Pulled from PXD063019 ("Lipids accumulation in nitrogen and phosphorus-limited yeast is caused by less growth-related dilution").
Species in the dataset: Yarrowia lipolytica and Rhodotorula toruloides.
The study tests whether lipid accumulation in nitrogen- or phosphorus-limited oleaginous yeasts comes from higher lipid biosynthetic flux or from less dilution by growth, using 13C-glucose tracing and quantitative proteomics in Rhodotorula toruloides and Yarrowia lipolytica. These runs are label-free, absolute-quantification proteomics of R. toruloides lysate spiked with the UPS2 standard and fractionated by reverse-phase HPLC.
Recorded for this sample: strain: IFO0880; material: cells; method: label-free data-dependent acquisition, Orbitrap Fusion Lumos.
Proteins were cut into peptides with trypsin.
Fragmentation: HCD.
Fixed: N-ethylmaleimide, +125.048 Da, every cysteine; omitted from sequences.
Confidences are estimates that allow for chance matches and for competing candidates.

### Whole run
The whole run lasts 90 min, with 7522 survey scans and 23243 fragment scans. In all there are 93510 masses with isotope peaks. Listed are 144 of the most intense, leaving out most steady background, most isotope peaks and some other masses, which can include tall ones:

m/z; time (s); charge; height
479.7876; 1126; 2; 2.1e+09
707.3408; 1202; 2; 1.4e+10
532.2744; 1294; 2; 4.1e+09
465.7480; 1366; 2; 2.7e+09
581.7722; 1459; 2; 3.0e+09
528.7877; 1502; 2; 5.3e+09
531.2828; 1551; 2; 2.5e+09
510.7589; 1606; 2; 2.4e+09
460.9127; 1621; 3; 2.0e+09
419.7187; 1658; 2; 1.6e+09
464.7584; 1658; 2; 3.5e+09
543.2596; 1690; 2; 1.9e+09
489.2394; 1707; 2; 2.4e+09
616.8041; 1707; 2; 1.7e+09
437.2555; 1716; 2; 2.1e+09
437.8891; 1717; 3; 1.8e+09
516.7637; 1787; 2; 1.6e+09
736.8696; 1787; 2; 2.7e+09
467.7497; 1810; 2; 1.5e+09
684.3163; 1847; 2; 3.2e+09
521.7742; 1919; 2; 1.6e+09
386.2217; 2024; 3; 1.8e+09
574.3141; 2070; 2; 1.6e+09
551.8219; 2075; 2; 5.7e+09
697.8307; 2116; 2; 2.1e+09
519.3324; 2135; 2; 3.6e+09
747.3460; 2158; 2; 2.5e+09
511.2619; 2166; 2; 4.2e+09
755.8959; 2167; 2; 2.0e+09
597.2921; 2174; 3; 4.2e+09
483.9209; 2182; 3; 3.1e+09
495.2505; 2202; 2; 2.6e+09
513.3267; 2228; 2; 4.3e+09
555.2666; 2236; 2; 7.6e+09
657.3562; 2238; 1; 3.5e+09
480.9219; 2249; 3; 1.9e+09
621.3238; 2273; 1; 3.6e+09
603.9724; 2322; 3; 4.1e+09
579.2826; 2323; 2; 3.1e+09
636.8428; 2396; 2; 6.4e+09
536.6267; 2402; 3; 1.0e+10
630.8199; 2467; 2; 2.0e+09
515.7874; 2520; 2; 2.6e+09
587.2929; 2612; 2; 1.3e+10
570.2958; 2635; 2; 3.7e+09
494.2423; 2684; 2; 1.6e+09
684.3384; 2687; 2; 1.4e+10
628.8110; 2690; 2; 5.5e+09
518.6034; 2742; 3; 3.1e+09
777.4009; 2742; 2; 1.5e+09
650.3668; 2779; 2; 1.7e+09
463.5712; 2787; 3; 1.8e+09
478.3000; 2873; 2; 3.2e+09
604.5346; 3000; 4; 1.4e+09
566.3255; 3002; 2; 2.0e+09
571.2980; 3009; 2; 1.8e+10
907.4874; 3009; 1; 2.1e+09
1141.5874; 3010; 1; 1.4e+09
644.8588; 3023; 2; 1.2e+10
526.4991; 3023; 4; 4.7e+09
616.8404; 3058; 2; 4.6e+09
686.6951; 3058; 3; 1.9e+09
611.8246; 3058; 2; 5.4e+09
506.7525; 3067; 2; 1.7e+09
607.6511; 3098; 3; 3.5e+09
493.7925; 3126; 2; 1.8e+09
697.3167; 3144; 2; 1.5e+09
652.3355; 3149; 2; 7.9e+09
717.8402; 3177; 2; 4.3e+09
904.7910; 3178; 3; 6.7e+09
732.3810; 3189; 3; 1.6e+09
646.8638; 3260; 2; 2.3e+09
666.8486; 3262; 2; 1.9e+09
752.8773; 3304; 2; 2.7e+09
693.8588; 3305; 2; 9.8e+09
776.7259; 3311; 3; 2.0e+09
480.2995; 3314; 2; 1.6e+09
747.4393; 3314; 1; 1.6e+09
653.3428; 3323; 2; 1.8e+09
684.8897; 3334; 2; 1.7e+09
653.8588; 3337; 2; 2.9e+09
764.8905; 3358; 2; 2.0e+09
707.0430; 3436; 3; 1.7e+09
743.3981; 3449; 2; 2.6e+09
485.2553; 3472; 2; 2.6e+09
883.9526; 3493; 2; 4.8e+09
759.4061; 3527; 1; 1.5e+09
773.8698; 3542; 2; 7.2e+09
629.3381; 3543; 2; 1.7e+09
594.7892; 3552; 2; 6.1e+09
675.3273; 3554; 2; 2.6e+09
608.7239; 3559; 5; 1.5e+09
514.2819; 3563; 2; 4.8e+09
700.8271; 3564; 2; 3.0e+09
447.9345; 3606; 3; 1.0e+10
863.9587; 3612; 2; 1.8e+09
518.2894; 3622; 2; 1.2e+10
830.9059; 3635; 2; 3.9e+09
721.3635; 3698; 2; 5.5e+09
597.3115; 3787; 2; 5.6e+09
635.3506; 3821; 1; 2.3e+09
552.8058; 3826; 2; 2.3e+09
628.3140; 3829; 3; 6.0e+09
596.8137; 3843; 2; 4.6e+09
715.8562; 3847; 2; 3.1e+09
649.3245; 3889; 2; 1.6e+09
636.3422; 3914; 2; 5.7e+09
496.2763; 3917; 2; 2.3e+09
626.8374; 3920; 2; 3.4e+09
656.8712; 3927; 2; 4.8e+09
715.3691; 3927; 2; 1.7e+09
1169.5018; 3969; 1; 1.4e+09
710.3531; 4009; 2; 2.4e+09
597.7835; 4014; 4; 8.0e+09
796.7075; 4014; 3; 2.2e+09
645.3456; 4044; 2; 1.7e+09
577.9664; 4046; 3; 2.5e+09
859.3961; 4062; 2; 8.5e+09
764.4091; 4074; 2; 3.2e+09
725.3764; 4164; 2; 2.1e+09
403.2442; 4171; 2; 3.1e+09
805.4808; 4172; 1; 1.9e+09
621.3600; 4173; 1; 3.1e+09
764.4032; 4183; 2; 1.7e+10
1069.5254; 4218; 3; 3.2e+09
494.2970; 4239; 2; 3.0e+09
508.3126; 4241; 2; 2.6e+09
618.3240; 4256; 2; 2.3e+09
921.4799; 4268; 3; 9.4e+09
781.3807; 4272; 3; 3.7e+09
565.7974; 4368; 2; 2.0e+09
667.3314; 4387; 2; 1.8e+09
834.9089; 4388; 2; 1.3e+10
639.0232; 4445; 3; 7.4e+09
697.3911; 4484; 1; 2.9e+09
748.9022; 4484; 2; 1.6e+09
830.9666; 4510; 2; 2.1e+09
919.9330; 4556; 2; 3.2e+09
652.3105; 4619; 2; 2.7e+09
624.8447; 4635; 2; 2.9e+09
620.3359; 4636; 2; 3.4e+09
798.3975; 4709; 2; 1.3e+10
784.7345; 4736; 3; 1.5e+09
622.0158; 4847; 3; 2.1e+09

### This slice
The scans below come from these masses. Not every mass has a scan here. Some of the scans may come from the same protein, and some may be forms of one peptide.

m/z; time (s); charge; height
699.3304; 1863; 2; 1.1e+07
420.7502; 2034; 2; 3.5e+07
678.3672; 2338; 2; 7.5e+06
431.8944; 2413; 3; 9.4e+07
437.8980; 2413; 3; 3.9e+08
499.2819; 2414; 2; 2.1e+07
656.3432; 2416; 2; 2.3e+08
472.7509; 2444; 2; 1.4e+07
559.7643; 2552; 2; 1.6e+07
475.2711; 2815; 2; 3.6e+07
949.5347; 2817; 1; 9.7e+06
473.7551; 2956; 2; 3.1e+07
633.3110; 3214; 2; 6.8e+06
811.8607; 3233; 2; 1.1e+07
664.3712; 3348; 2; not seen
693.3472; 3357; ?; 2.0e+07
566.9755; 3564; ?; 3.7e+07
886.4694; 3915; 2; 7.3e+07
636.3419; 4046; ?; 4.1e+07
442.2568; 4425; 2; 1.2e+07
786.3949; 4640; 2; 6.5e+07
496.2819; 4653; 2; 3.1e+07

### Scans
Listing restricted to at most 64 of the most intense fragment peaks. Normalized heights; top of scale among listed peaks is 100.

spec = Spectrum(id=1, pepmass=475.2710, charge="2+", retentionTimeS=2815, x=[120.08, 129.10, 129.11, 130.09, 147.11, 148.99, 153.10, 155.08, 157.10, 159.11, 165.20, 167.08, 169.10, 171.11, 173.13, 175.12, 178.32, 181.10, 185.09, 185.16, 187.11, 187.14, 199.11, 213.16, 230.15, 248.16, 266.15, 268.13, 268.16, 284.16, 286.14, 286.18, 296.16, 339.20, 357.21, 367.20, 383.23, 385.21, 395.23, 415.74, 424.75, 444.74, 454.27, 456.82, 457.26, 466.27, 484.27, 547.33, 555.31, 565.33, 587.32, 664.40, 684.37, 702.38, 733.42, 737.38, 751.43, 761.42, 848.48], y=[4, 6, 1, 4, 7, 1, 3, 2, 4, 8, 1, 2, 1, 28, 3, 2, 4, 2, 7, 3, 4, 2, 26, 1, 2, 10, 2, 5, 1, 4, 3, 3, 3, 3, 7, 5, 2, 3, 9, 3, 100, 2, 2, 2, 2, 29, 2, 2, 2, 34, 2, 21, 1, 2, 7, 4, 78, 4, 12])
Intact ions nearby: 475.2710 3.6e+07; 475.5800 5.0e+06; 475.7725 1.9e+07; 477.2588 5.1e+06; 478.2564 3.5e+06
Possible sequences:
  TPSVVAFTK - 0.99
Source protein: Iron-sulfur cluster biogenesis chaperone, mitochondrial (RHTO0S_10e00210g, A0A061B5K6)
Assigned peaks:
120.08 → F immonium
129.10 → y1-H2O+
130.09 → y1-NH3+
147.11 → y1+
157.10 → internal PS-CO
159.11 → internal SV-CO
167.08 → internal PS-H2O
169.10 → internal SV-H2O
171.11 → a2+
181.10 → b2-H2O+
185.09 → internal PS
187.11 → internal SV
199.11 → b2+
230.15 → y2-H2O+
248.16 → y2+
266.15 → internal PSV-H2O
268.13 → b3-H2O+
284.16 → internal PSV
286.14 → b3+
286.18 → internal SVV
357.21 → a4+
367.20 → b4-H2O+
383.23 → internal PSVV
385.21 → b4+
395.23 → y3+
415.74 → y8-H2O++
424.75 → y8++
454.27 → internal PSVVA
466.27 → y4+
484.27 → b5+
547.33 → y5-H2O+
555.31 → b6+
565.33 → y5+
664.40 → y6+
684.37 → b7-H2O+
702.38 → b7+
733.42 → y7-H2O+
751.43 → y7+
848.48 → y8+

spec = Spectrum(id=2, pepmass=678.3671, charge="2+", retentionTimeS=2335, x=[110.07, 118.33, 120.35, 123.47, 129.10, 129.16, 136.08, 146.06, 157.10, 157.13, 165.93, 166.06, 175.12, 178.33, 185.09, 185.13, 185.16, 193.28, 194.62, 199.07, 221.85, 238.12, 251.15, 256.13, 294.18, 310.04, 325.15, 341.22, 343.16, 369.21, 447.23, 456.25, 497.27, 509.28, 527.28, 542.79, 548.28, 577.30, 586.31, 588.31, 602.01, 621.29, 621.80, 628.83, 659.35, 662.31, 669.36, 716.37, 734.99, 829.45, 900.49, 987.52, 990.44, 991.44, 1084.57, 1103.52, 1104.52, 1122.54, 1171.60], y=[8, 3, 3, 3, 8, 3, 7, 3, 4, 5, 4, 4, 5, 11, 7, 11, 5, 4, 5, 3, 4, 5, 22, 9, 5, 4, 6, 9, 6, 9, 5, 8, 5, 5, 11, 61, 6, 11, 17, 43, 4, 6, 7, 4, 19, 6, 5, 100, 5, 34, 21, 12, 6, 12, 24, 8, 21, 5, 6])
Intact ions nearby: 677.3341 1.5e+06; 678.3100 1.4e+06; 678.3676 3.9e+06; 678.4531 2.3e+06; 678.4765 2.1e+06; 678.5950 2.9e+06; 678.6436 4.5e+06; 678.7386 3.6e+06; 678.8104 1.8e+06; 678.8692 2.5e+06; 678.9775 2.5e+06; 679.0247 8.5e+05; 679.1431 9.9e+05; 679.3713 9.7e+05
Possible sequences:
  LASPSAIGAPSSAAR - 0.99
Source protein: BY PROTMAP: gi|472585380|gb|EMS22934.1| F-type H+-transporting ATPase subunit f [Rhodosporidium toruloides NP11] (FGENESH: predicted gene_11.225, A0A0K3CLQ4)
Assigned peaks:
157.10 → internal SP-CO
157.13 → a2+
175.12 → y1+
185.09 → internal SP
185.13 → b2+
238.12 → internal ASP-H2O
256.13 → internal ASP
341.22 → a4+
343.16 → internal ASPS
369.21 → b4+
456.25 → b5+
497.27 → internal PSAIGA
527.28 → b6+
542.79 → y12++
577.30 → y13-H2O++
586.31 → y13++
588.31 → y6+
659.35 → y7+
669.36 → parent-H2O++
716.37 → y8+
829.45 → y9+
900.49 → y10+
987.52 → y11+
1084.57 → y12+
1171.60 → y13+

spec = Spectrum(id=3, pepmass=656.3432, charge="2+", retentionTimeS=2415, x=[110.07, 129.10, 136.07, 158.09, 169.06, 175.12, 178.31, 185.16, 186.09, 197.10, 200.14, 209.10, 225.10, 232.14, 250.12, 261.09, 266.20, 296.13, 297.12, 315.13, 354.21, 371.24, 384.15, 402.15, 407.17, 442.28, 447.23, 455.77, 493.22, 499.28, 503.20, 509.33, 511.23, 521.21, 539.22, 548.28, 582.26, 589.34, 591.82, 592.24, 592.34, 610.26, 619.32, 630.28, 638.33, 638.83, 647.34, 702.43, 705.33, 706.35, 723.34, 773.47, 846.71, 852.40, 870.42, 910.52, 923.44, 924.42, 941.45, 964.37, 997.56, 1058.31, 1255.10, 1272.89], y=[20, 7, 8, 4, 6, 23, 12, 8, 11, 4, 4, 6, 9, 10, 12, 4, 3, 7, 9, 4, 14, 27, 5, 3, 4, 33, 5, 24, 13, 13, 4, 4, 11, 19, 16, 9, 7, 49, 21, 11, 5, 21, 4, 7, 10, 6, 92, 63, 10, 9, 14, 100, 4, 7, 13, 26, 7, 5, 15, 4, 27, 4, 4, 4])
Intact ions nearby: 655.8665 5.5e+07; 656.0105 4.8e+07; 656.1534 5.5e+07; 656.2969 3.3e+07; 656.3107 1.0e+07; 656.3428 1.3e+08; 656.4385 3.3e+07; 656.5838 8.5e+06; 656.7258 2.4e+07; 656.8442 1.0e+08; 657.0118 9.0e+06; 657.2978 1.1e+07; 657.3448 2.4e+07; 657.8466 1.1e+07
Possible sequences:
  EGQSHALFAPVR - 0.99
Source protein: Casein kinase II subunit alpha (AAT19DRAFT_10148, A0A2S9ZZV8)
Assigned peaks:
110.07 → H immonium
158.09 → y1-NH3+
169.06 → b2-H2O+
175.12 → y1+
186.09 → internal GQ
197.10 → internal SH-CO
209.10 → internal HA
225.10 → internal SH
296.13 → internal SHA
297.12 → b3-H2O+
315.13 → b3+
354.21 → y3-NH3+
371.24 → y3+
384.15 → b4-H2O+
442.28 → y4+
455.77 → y8++
499.28 → y9++
511.23 → a5+
521.21 → b5-H2O+
539.22 → b5+
582.26 → a6+
589.34 → y5+
591.82 → y11++
592.24 → b6-H2O+
610.26 → b6+
647.34 → parent-H2O++
702.43 → y6+
705.33 → b7-H2O+
723.34 → b7+
773.47 → y7+
852.40 → b8-H2O+
870.42 → b8+
910.52 → y8+
923.44 → b9-H2O+
924.42 → b9-NH3+
941.45 → b9+
997.56 → y9+

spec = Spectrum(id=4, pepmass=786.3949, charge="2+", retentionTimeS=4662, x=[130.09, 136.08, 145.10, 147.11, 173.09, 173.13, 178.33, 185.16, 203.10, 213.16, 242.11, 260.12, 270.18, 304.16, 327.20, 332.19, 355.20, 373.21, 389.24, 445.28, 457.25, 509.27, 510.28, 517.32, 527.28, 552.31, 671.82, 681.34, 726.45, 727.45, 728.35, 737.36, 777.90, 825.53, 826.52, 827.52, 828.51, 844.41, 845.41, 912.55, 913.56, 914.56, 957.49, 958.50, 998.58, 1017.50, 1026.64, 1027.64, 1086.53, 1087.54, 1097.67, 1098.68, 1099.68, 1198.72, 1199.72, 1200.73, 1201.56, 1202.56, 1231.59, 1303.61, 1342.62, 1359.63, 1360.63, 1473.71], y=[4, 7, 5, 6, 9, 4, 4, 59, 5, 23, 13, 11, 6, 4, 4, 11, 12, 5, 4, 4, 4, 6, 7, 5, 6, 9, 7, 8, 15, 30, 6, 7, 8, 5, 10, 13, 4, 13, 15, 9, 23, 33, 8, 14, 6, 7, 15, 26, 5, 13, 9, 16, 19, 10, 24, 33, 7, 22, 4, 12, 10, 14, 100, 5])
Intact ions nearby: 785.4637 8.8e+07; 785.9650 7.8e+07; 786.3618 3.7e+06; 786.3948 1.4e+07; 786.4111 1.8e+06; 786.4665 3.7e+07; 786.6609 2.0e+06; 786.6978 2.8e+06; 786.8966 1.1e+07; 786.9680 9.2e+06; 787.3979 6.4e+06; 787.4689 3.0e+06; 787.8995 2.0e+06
Possible sequences:
  VLGTDELYEYLEK - 0.99
Source protein: Casein kinase II subunit alpha (AAT19DRAFT_10148, A0A2S9ZZV8)
Assigned peaks:
130.09 → y1-NH3+
136.08 → Y immonium
147.11 → y1+
185.16 → a2+
213.16 → b2+
270.18 → b3+
389.24 → y3+
552.31 → y4+
681.34 → y5+
728.35 → y12-NH3++
844.41 → y6+
957.49 → y7+
1086.53 → y8+
1201.56 → y9+
1359.63 → y11+
Likely also present: TASITALSVPIAIANK, charge 2, m/z 785.46; its peaks: b2+ 173.09, b3+ 260.12, y3+ 332.19, b4+ 373.21, y4+ 445.28, y7+ 726.45, y9+ 912.55

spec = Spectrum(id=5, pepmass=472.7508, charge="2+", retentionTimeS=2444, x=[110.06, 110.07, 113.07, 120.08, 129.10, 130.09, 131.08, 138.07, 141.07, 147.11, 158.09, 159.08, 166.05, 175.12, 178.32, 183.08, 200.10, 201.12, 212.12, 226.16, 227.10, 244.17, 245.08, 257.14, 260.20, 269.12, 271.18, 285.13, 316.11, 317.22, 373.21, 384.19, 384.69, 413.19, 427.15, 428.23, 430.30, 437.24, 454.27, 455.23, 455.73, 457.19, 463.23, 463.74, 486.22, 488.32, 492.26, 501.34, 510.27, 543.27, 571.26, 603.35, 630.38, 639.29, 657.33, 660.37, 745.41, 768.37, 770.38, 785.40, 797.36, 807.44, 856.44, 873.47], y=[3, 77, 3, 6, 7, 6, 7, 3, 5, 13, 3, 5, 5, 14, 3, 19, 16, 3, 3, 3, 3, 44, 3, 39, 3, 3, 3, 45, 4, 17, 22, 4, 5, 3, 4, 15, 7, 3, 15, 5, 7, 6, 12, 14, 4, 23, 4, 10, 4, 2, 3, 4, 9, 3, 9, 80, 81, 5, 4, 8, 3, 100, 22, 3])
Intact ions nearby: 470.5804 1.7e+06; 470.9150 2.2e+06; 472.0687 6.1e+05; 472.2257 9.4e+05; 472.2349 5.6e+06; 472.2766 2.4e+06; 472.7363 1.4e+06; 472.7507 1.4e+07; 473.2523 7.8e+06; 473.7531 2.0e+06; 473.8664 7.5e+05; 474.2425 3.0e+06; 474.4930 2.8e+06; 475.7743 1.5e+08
Possible sequences:
  HFGDSILR - 0.99
Source protein: RHTO0S20e01288g1_1 (RHTO0S_20e01288g, A0A061BLD7)
Assigned peaks:
110.07 → H immonium
120.08 → F immonium
158.09 → y1-NH3+
175.12 → y1+
201.12 → internal SI
257.14 → a2+
271.18 → y2-NH3+
285.13 → b2+
457.19 → b4+
463.74 → parent-H2O++
488.32 → y4+
603.35 → y5+
639.29 → b6-H2O+
660.37 → y6+
807.44 → y7+

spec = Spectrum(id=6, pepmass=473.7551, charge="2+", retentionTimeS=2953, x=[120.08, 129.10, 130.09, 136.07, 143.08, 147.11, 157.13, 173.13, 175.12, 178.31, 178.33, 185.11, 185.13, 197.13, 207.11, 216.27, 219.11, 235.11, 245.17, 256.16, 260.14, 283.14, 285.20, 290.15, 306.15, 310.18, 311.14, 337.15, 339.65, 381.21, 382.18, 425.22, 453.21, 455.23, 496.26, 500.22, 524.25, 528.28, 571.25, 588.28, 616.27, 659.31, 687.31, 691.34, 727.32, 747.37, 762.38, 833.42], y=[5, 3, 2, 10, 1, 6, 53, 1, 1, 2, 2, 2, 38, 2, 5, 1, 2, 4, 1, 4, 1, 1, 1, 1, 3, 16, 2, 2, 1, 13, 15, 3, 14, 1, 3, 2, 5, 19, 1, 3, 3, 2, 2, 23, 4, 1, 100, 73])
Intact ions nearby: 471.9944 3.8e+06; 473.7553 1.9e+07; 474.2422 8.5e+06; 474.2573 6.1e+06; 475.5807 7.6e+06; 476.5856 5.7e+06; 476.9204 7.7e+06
Possible sequences:
  LAAYFAYK - 0.99
Source protein: RHTO0S02e04566g1_1 (FGENESH: predicted gene_8.355, A0A061AGE6)
Assigned peaks:
120.08 → F immonium
129.10 → y1-H2O+
130.09 → y1-NH3+
136.07 → Y immonium
143.08 → internal AA
147.11 → y1+
157.13 → a2+
185.13 → b2+
207.11 → internal AY-CO
219.11 → internal FA
235.11 → internal AY
256.16 → b3+
283.14 → internal YF-CO
306.15 → internal AAY
310.18 → y2+
311.14 → internal YF
381.21 → y3+
382.18 → internal AYF
453.21 → internal AAYF
528.28 → y4+
691.34 → y5+
762.38 → y6+
833.42 → y7+

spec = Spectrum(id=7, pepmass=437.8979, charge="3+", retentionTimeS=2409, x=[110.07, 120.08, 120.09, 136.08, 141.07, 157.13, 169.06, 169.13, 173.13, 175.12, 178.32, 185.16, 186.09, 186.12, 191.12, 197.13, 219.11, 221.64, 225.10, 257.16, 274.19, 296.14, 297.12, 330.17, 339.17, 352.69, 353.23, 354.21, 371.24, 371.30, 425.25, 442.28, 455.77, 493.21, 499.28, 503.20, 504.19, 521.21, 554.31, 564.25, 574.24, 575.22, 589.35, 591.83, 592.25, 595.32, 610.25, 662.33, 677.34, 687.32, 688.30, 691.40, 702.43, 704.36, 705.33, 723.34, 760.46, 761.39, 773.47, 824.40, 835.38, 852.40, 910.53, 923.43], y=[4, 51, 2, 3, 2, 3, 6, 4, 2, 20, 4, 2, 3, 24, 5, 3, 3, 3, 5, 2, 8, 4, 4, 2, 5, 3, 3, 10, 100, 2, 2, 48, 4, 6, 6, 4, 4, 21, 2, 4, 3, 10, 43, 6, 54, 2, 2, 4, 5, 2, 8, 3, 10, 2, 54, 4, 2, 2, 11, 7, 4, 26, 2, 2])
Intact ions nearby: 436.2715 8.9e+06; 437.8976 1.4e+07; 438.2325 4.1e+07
Same neutral mass as scan 3, in a different charge state and at about the same time. The peaks in common include that scan's y4+, y5+, y6+, y7+, y8+, y8++, y9++ and y11++.
Possible sequences:
  EGQSHALFAPVR - 0.99
Source protein: Casein kinase II subunit alpha (AAT19DRAFT_10148, A0A2S9ZZV8)
Assigned peaks:
110.07 → H immonium
120.08 → F immonium
169.06 → b2-H2O+
169.13 → internal PV-CO
175.12 → y1+
186.09 → internal GQ
186.12 → y3++
191.12 → internal FA-CO
197.13 → internal PV
219.11 → internal FA
221.64 → y4++
225.10 → internal SH
257.16 → y2-NH3+
274.19 → y2+
296.14 → internal SHA
297.12 → b3-H2O+
353.23 → y3-H2O+
354.21 → y3-NH3+
371.24 → y3+
425.25 → y4-NH3+
442.28 → y4+
455.77 → y8++
499.28 → y9++
521.21 → b5-H2O+
554.31 → y10-H2O++
589.35 → y5+
591.83 → y11++
592.25 → b6-H2O+
610.25 → b6+
702.43 → y6+
705.33 → b7-H2O+
723.34 → b7+
773.47 → y7+
852.40 → b8-H2O+
910.53 → y8+
923.43 → b9-H2O+

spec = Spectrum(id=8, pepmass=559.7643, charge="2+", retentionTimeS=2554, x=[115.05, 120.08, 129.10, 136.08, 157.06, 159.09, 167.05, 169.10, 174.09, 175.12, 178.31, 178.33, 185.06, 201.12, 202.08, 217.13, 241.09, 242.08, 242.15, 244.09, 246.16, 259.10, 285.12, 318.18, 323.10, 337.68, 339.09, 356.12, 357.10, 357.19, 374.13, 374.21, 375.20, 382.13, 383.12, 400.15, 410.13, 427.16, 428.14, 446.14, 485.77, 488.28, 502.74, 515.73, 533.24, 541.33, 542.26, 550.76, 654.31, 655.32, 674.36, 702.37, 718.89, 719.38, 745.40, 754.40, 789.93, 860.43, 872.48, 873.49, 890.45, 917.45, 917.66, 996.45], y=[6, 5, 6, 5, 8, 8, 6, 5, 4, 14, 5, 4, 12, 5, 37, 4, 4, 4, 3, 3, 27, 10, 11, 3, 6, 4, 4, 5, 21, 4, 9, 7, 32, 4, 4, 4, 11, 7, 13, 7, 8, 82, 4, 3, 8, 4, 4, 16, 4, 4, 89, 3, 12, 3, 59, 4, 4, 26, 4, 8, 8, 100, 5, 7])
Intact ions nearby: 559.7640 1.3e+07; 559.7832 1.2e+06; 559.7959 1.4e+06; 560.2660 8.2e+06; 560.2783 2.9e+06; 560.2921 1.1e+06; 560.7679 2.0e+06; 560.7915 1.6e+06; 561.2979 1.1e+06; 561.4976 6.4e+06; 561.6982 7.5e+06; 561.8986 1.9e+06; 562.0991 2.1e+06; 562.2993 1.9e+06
Possible sequences:
  SNGDAWLEAR - 0.99
Source protein: Iron-sulfur cluster biogenesis chaperone, mitochondrial (RHTO0S_10e00210g, A0A061B5K6)
Assigned peaks:
159.09 → W immonium
174.09 → a2+
175.12 → y1+
185.06 → b2-NH3+
202.08 → b2+
241.09 → b3-H2O+
242.08 → b3-NH3+
244.09 → internal GDA
246.16 → y2+
259.10 → b3+
337.68 → y5++
356.12 → b4-H2O+
357.10 → b4-NH3+
357.19 → y3-H2O+
374.13 → b4+
375.20 → y3+
427.16 → b5-H2O+
428.14 → b5-NH3+
488.28 → y4+
550.76 → parent-H2O++
674.36 → y5+
745.40 → y6+
860.43 → y7+
917.45 → y8+

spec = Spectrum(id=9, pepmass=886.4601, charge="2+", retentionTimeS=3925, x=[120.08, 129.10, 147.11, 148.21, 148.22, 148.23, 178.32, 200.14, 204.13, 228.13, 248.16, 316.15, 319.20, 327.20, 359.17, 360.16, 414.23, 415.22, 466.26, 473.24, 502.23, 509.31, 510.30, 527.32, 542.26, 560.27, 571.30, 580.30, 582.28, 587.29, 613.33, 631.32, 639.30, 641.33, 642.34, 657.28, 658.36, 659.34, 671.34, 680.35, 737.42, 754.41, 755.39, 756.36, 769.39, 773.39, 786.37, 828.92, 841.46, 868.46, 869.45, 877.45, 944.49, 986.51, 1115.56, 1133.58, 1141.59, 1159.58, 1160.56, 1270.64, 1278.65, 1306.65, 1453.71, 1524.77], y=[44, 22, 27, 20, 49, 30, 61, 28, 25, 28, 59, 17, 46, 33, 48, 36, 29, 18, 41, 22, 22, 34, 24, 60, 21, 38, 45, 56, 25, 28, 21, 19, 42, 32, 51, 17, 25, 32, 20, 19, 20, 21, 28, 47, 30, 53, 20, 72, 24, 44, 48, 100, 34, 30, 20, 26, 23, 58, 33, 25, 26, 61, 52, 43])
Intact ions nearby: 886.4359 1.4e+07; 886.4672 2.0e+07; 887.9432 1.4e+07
Possible sequences:
  RQAVVNFENTFFATK - 0.90
Source protein: Iron-sulfur cluster biogenesis chaperone, mitochondrial (RHTO0S_10e00210g, A0A061B5K6)
Assigned peaks:
120.08 → F immonium
129.10 → y1-H2O+
147.11 → y1+
248.16 → y2+
319.20 → y3+
466.26 → y4+
571.30 → b10-H2O++
580.30 → b10++
613.33 → y5+
877.45 → parent-H2O++
944.49 → b8+
1159.58 → b10+
1278.65 → a11+
1306.65 → b11+
1453.71 → b12+
1524.77 → b13+

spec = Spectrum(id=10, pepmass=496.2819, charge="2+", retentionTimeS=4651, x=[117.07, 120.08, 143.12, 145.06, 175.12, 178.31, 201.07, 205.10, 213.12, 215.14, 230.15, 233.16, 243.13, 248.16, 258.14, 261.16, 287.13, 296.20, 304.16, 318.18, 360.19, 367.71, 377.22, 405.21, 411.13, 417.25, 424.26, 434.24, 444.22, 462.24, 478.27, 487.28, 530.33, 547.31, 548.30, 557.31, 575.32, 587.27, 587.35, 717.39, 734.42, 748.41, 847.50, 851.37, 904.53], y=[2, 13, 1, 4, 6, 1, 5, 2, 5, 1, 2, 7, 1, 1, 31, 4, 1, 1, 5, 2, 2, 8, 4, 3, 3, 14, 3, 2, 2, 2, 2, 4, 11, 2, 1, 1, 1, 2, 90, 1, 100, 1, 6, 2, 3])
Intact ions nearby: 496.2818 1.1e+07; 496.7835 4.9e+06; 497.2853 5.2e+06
Possible sequences:
  SGLFGLLER - 0.99
Source protein: RNA helicase (FGENESH: predicted gene_2.433, A0A0K3C944)
Assigned peaks:
117.07 → a2+
120.08 → F immonium
145.06 → b2+
175.12 → y1+
205.10 → internal FG
215.14 → internal LE-CO
230.15 → a3+
233.16 → internal LF-CO
243.13 → internal LE
258.14 → b3+
261.16 → internal LF
287.13 → y2-NH3+
304.16 → y2+
318.18 → internal GLF
367.71 → y6++
377.22 → a4+
405.21 → b4+
417.25 → y3+
424.26 → y7++
434.24 → a5+
444.22 → b5-H2O+
462.24 → b5+
487.28 → parent-H2O++
530.33 → y4+
557.31 → b6-H2O+
575.32 → b6+
587.35 → y5+
717.39 → y6-NH3+
734.42 → y6+
847.50 → y7+
904.53 → y8+

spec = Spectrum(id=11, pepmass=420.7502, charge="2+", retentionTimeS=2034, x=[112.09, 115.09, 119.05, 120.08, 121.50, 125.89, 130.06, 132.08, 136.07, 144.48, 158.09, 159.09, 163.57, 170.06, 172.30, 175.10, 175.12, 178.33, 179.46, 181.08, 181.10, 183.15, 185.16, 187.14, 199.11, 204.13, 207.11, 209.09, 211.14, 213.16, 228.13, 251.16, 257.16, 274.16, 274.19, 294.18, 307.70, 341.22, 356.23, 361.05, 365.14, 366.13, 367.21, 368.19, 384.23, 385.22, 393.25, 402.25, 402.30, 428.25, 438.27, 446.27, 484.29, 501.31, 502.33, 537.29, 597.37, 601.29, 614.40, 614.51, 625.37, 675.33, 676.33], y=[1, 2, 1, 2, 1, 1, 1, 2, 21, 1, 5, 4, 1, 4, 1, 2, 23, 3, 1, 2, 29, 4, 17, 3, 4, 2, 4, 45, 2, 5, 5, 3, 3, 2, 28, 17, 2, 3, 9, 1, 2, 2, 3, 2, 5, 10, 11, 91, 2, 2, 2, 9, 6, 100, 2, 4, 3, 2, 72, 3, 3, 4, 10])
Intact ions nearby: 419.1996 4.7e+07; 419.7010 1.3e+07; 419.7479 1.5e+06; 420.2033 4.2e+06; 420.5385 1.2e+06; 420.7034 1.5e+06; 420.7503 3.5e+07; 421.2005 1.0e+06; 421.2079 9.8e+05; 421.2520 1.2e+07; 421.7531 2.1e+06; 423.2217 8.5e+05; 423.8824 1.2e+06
Possible sequences:
  EPIVQVR - 0.95
Source protein: RNA helicase (FGENESH: predicted gene_2.433, A0A0K3C944)
Assigned peaks:
112.09 → R-NH3 immonium
158.09 → y1-NH3+
175.12 → y1+
183.15 → internal PI-CO
185.16 → internal IV-CO
199.11 → a2+
209.09 → b2-H2O+
211.14 → internal PI
213.16 → internal IV
228.13 → internal VQ
251.16 → y4++
257.16 → y2-NH3+
274.19 → y2+
307.70 → y5++
341.22 → internal IVQ
356.23 → y6++
384.23 → y3-H2O+
385.22 → y3-NH3+
402.25 → y3+
438.27 → internal PIVQ
484.29 → y4-NH3+
501.31 → y4+
597.37 → y5-NH3+
614.40 → y5+

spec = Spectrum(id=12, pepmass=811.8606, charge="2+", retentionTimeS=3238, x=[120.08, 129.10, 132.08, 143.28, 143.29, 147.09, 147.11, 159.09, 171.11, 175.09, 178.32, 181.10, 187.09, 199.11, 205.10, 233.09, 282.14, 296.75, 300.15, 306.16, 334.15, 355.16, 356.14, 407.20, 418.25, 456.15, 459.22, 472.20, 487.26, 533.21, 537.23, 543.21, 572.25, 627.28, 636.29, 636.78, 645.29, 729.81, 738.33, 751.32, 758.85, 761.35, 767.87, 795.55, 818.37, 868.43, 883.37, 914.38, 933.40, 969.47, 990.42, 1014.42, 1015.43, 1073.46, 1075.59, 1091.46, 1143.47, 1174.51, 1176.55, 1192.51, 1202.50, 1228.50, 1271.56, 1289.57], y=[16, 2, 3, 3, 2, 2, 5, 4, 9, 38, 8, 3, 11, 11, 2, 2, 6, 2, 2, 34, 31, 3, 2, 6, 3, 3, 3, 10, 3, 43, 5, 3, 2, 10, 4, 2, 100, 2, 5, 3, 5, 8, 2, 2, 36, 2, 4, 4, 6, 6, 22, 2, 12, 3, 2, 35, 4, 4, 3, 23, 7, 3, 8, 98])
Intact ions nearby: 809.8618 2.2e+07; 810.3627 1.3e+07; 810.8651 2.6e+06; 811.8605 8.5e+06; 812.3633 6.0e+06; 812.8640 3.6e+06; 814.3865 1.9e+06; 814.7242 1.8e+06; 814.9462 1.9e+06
Possible sequences:
  FWPTTGDGPQEMEK - 0.99
Source protein: RHTO0S13e03862g1_1 (RHTO0S_13e03862g, A0A061BGC0)
Assigned peaks:
120.08 → F immonium
129.10 → y1-H2O+
147.11 → y1+
159.09 → W immonium
171.11 → internal PT-CO
181.10 → internal PT-H2O
199.11 → internal PT
282.14 → internal PTT-H2O
300.15 → internal PTT
306.16 → a2+
334.15 → b2+
355.16 → internal PQE
407.20 → y3+
472.20 → internal PTTGD
537.23 → y10-H2O++
636.29 → y12-H2O++
636.78 → y12-NH3++
645.29 → y12++
729.81 → y13-NH3++
738.33 → y13++
761.35 → y6+
818.37 → y7+
933.40 → y8+
990.42 → y9+
1073.46 → y10-H2O+
1091.46 → y10+
1174.51 → y11-H2O+
1192.51 → y11+
1271.56 → y12-H2O+
1289.57 → y12+

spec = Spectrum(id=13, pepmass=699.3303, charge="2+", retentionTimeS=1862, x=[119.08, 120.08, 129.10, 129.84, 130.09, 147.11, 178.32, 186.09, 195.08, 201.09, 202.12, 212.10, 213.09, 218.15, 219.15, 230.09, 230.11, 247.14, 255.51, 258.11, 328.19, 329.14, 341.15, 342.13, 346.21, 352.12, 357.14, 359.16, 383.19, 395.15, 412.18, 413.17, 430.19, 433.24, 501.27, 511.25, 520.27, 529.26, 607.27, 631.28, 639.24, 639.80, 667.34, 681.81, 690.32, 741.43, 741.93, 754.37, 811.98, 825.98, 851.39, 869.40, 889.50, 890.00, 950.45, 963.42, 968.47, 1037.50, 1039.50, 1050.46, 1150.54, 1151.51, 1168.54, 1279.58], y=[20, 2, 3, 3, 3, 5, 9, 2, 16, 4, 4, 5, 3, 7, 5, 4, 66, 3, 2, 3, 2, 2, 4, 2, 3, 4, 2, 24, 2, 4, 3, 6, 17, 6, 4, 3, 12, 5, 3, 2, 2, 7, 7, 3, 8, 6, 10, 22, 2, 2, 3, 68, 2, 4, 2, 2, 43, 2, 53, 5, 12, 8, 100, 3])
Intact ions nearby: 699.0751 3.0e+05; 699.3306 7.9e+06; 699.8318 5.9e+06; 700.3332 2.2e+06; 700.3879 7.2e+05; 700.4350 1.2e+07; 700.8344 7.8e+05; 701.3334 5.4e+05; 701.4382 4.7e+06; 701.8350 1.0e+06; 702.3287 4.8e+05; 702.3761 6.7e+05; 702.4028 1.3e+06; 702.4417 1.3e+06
Possible sequences:
  TQEAVDSFSSQAK - 0.99
Source protein: RHTO0S13e03862g1_1 (RHTO0S_13e03862g, A0A061BGC0)
Assigned peaks:
120.08 → F immonium
129.10 → y1-H2O+
130.09 → y1-NH3+
147.11 → y1+
201.09 → internal EA
202.12 → a2+
212.10 → b2-H2O+
213.09 → b2-NH3+
218.15 → y2+
230.11 → b2+
258.11 → internal QE
328.19 → y3-H2O+
329.14 → internal QEA
341.15 → b3-H2O+
342.13 → b3-NH3+
346.21 → y3+
359.16 → b3+
412.18 → b4-H2O+
413.17 → b4-NH3+
430.19 → b4+
433.24 → y4+
511.25 → b5-H2O+
520.27 → y5+
529.26 → b5+
639.80 → y12-H2O++
667.34 → y6+
690.32 → parent-H2O++
754.37 → y7+
851.39 → y8-H2O+
869.40 → y8+
950.45 → y9-H2O+
968.47 → y9+
1039.50 → y10+
1150.54 → y11-H2O+
1168.54 → y11+
1279.58 → y12-NH3+

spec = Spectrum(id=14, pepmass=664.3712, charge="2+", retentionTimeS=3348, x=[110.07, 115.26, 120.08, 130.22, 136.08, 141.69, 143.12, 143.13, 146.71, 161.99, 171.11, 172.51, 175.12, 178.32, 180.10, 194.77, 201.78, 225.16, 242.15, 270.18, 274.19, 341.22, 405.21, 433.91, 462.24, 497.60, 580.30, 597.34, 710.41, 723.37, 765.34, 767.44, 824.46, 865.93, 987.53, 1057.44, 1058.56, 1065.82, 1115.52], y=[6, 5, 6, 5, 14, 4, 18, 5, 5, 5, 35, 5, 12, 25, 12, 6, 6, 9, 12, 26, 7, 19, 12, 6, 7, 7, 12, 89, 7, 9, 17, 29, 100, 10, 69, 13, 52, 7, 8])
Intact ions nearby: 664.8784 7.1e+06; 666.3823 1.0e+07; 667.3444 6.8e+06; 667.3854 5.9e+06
Possible sequences:
  VAVAYGGLPPEVR - 0.99
Source protein: RNA helicase (FGENESH: predicted gene_2.433, A0A0K3C944)
Assigned peaks:
136.08 → Y immonium
143.12 → a2+
171.11 → b2+
175.12 → y1+
242.15 → internal AVA
270.18 → b3+
274.19 → y2+
341.22 → b4+
405.21 → internal AVAY
580.30 → y5-NH3+
597.34 → y5+
710.41 → y6+
767.44 → y7+
824.46 → y8+
987.53 → y9+
1058.56 → y10+

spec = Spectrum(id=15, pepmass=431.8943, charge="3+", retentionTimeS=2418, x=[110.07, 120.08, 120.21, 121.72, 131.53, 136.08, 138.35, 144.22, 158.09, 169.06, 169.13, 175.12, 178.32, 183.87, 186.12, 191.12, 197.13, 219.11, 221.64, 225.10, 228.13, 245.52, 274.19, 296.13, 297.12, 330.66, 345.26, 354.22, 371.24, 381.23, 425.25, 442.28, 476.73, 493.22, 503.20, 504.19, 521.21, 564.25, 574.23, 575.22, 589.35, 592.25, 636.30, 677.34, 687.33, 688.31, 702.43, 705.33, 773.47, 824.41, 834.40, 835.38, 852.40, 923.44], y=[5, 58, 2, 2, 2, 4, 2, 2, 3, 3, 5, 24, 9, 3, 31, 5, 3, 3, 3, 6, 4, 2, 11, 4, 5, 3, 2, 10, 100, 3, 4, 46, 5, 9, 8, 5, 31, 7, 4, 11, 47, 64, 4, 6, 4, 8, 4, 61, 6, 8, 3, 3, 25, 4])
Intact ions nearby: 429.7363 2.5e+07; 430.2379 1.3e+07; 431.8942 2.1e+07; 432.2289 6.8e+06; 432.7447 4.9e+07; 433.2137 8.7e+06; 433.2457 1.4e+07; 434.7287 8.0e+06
Against scan 3, this peptide measures about 18.01 Da lighter. Shared peaks include scan 3's y1+, y3+, y4+, y5+, y6+ and y7+. Moved by the same mass: that scan's b3+ to 297.12, b5+ to 521.21, b6+ to 592.25, b7+ to 705.33, b8+ to 852.40.
Possible sequences:
  [-18.0106]-EGQSHALFAPVR - 0.75
Source protein: Casein kinase II subunit alpha (AAT19DRAFT_10148, A0A2S9ZZV8), if the peptide is right
Assigned peaks:
110.07 → H immonium
120.08 → F immonium
158.09 → y1-NH3+
169.06 → b2+
169.13 → internal PV-CO
175.12 → y1+
186.12 → y3++
191.12 → internal FA-CO
197.13 → internal PV
219.11 → internal FA
221.64 → y4++
225.10 → internal SH
274.19 → y2+
296.13 → internal SHA
297.12 → b3+
354.22 → y3-NH3+
371.24 → y3+
425.25 → y4-NH3+
442.28 → y4+
493.22 → a5+
503.20 → b5-H2O+
504.19 → b5-NH3+
521.21 → b5+
574.23 → b6-H2O+
575.22 → b6-NH3+
589.35 → y5+
592.25 → b6+
677.34 → a7+
687.33 → b7-H2O+
688.31 → b7-NH3+
702.43 → y6+
705.33 → b7+
773.47 → y7+
824.41 → a8+
834.40 → b8-H2O+
835.38 → b8-NH3+
852.40 → b8+
923.44 → b9+

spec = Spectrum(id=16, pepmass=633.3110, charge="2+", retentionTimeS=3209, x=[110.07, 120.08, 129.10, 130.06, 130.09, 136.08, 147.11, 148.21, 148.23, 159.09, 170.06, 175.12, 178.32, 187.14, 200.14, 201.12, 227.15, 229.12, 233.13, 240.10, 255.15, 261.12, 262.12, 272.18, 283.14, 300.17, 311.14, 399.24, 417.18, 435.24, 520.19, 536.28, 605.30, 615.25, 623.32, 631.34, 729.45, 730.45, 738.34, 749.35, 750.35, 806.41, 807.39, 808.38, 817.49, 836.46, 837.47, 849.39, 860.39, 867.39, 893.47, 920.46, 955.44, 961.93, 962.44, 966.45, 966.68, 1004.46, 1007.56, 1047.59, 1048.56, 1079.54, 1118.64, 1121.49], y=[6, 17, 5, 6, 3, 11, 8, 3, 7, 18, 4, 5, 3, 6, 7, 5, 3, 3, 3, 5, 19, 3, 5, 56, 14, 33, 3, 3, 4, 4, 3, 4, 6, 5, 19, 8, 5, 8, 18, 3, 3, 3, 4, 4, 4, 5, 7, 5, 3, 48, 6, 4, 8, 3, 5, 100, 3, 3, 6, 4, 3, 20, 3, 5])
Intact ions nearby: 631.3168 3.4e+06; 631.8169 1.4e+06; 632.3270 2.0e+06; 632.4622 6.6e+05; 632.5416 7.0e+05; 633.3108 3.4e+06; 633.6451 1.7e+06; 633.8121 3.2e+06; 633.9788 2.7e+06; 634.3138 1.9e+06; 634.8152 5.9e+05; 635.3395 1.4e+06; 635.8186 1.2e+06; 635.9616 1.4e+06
Possible sequences:
  WLVEDSTYPR - 0.99
Source protein: GDP-Man:Man(3)GlcNAc(2)-PP-Dol alpha-1,2-mannosyltransferase (FGENESH: predicted gene_11.229, A0A0K3CMH0)
Assigned peaks:
136.08 → Y immonium
159.09 → W immonium
175.12 → y1+
201.12 → internal VE-CO
229.12 → internal VE
233.13 → internal YP-CO
255.15 → y2-NH3+
261.12 → internal YP
272.18 → y2+
300.17 → b2+
399.24 → b3+
435.24 → y3+
536.28 → y4+
605.30 → y5-H2O+
623.32 → y5+
738.34 → y6+
867.39 → y7+
966.45 → y8+
1079.54 → y9+

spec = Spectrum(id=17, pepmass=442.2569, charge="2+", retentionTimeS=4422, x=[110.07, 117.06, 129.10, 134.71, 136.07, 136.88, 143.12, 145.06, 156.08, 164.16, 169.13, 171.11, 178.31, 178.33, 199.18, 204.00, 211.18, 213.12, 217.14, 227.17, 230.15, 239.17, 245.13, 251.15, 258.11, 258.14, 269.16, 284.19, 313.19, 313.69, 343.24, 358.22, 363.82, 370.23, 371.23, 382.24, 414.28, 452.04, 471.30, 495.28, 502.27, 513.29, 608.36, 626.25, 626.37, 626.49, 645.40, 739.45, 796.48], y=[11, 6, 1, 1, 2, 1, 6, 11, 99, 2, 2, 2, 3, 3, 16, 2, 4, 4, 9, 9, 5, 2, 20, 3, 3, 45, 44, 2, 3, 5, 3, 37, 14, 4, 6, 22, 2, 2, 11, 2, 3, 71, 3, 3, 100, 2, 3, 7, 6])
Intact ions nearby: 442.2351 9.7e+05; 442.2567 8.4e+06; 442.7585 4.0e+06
Possible sequences:
  SGILMLIH - 0.99
Source protein: RHTO0S02e04566g1_1 (FGENESH: predicted gene_8.355, A0A061AGE6)
Assigned peaks:
110.07 → H immonium
117.06 → a2+
143.12 → internal GI-CO
145.06 → b2+
156.08 → y1+
171.11 → internal GI
199.18 → internal IL-CO
217.14 → internal LM-CO
227.17 → internal IL
230.15 → a3+
245.13 → internal LM
251.15 → y2-H2O+
258.14 → b3+
269.16 → y2+
284.19 → internal GIL
313.69 → y5++
343.24 → a4+
358.22 → internal ILM
370.23 → y6++
371.23 → b4+
382.24 → y3+
471.30 → internal ILML
502.27 → b5+
513.29 → y4+
626.37 → y5+
739.45 → y6+
796.48 → y7+

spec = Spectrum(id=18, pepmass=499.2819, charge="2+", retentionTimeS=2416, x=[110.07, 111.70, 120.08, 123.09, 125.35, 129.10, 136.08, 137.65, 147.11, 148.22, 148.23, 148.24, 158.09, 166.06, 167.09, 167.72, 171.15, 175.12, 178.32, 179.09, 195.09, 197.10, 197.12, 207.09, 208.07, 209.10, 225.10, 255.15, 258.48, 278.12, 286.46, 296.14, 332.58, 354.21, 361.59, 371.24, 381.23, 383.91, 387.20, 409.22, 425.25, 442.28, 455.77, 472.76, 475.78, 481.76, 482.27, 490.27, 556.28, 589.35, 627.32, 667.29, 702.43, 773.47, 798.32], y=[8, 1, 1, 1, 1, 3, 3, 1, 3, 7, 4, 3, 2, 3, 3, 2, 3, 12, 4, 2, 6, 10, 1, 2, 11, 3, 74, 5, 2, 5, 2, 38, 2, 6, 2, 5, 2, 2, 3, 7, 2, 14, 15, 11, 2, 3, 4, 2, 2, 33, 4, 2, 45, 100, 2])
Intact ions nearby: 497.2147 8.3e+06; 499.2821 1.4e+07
Against scan 3, the neutral mass is about 314.12 Da lighter. The two peak together, so the shorter may have broken off the longer in the ion source. The peaks in common include that scan's y1+, y3+, y4+, y5+, y6+, y7+ and y8++. Moved by the same mass: scan 3's b5+ to 225.10 (b2+ here), b6+ to 296.14 (b3+ here), b7+ to 409.22 (b4+ here), b8+ to 556.28 (b5+ here), b9+ to 627.32 (b6+ here).
Possible sequences:
  SHALFAPVR - 0.99
Source protein: Casein kinase II subunit alpha (AAT19DRAFT_10148, A0A2S9ZZV8)
Assigned peaks:
110.07 → H immonium
120.08 → F immonium
158.09 → y1-NH3+
175.12 → y1+
197.10 → a2+
207.09 → b2-H2O+
209.10 → internal HA
225.10 → b2+
278.12 → b3-H2O+
296.14 → b3+
354.21 → y3-NH3+
371.24 → y3+
381.23 → a4+
409.22 → b4+
425.25 → y4-NH3+
442.28 → y4+
455.77 → y8++
490.27 → parent-H2O++
556.28 → b5+
589.35 → y5+
627.32 → b6+
702.43 → y6+
773.47 → y7+

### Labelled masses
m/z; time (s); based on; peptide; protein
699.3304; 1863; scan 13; TQEAVDSFSSQAK; RHTO0S13e03862g1_1 (A0A061BGC0)
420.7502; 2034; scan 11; EPIVQVR; RNA helicase (A0A0K3C944)
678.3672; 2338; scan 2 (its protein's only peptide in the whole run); LASPSAIGAPSSAAR; BY PROTMAP: gi|472585380|gb|EMS22934.1| F-type H+-transporting ATPase subunit f [Rhodosporidium toruloides NP11] (A0A0K3CLQ4) (rests on one peptide)
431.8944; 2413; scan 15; [-18.0106]-EGQSHALFAPVR (uncertain); Casein kinase II subunit alpha (A0A2S9ZZV8), if the peptide is right
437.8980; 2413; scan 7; EGQSHALFAPVR; Casein kinase II subunit alpha (A0A2S9ZZV8)
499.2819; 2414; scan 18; SHALFAPVR; Casein kinase II subunit alpha (A0A2S9ZZV8)
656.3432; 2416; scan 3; EGQSHALFAPVR; Casein kinase II subunit alpha (A0A2S9ZZV8)
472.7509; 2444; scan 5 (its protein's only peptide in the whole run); HFGDSILR; RHTO0S20e01288g1_1 (A0A061BLD7) (rests on one peptide)
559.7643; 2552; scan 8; SNGDAWLEAR; Iron-sulfur cluster biogenesis chaperone, mitochondrial (A0A061B5K6)
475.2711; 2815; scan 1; TPSVVAFTK; Iron-sulfur cluster biogenesis chaperone, mitochondrial (A0A061B5K6)
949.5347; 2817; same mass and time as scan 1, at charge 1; TPSVVAFTK; Iron-sulfur cluster biogenesis chaperone, mitochondrial (A0A061B5K6)
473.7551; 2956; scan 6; LAAYFAYK; RHTO0S02e04566g1_1 (A0A061AGE6)
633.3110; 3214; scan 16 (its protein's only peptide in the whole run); WLVEDSTYPR; GDP-Man:Man(3)GlcNAc(2)-PP-Dol alpha-1,2-mannosyltransferase (A0A0K3CMH0) (rests on one peptide)
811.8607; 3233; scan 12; FWPTTGDGPQEMEK; RHTO0S13e03862g1_1 (A0A061BGC0)
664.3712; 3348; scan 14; VAVAYGGLPPEVR; RNA helicase (A0A0K3C944)
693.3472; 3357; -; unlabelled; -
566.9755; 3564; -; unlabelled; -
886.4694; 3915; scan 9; RQAVVNFENTFFATK; Iron-sulfur cluster biogenesis chaperone, mitochondrial (A0A061B5K6)
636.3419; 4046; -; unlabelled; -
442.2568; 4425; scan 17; SGILMLIH; RHTO0S02e04566g1_1 (A0A061AGE6)
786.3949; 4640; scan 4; VLGTDELYEYLEK; Casein kinase II subunit alpha (A0A2S9ZZV8)
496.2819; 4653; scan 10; SGLFGLLER; RNA helicase (A0A0K3C944)

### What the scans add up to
- Scans 1, 8 and 9: 3 peptides of Iron-sulfur cluster biogenesis chaperone, mitochondrial (RHTO0S_10e00210g, A0A061B5K6). These scans cover residues 67-75, 87-101 and 128-137 of its 660 residues.
- Scans 3, 4, 7 and 18: 3 peptides of Casein kinase II subunit alpha (AAT19DRAFT_10148, A0A2S9ZZV8). These scans cover residues 254-266 and 323-334 of its 351 residues. Scan 15 may belong here too.
- Scans 6 and 17: 2 peptides of RHTO0S02e04566g1_1 (FGENESH: predicted gene_8.355, A0A061AGE6). These scans cover residues 21-28 and 119-126 of its 134 residues.
- Scans 10, 11 and 14: 3 peptides of RNA helicase (FGENESH: predicted gene_2.433, A0A0K3C944). These scans cover residues 459-471, 587-593 and 701-709 of its 817 residues.
- Scans 12 and 13: 2 peptides of RHTO0S13e03862g1_1 (RHTO0S_13e03862g, A0A061BGC0). These scans cover residues 77-90 and 198-210 of its 368 residues.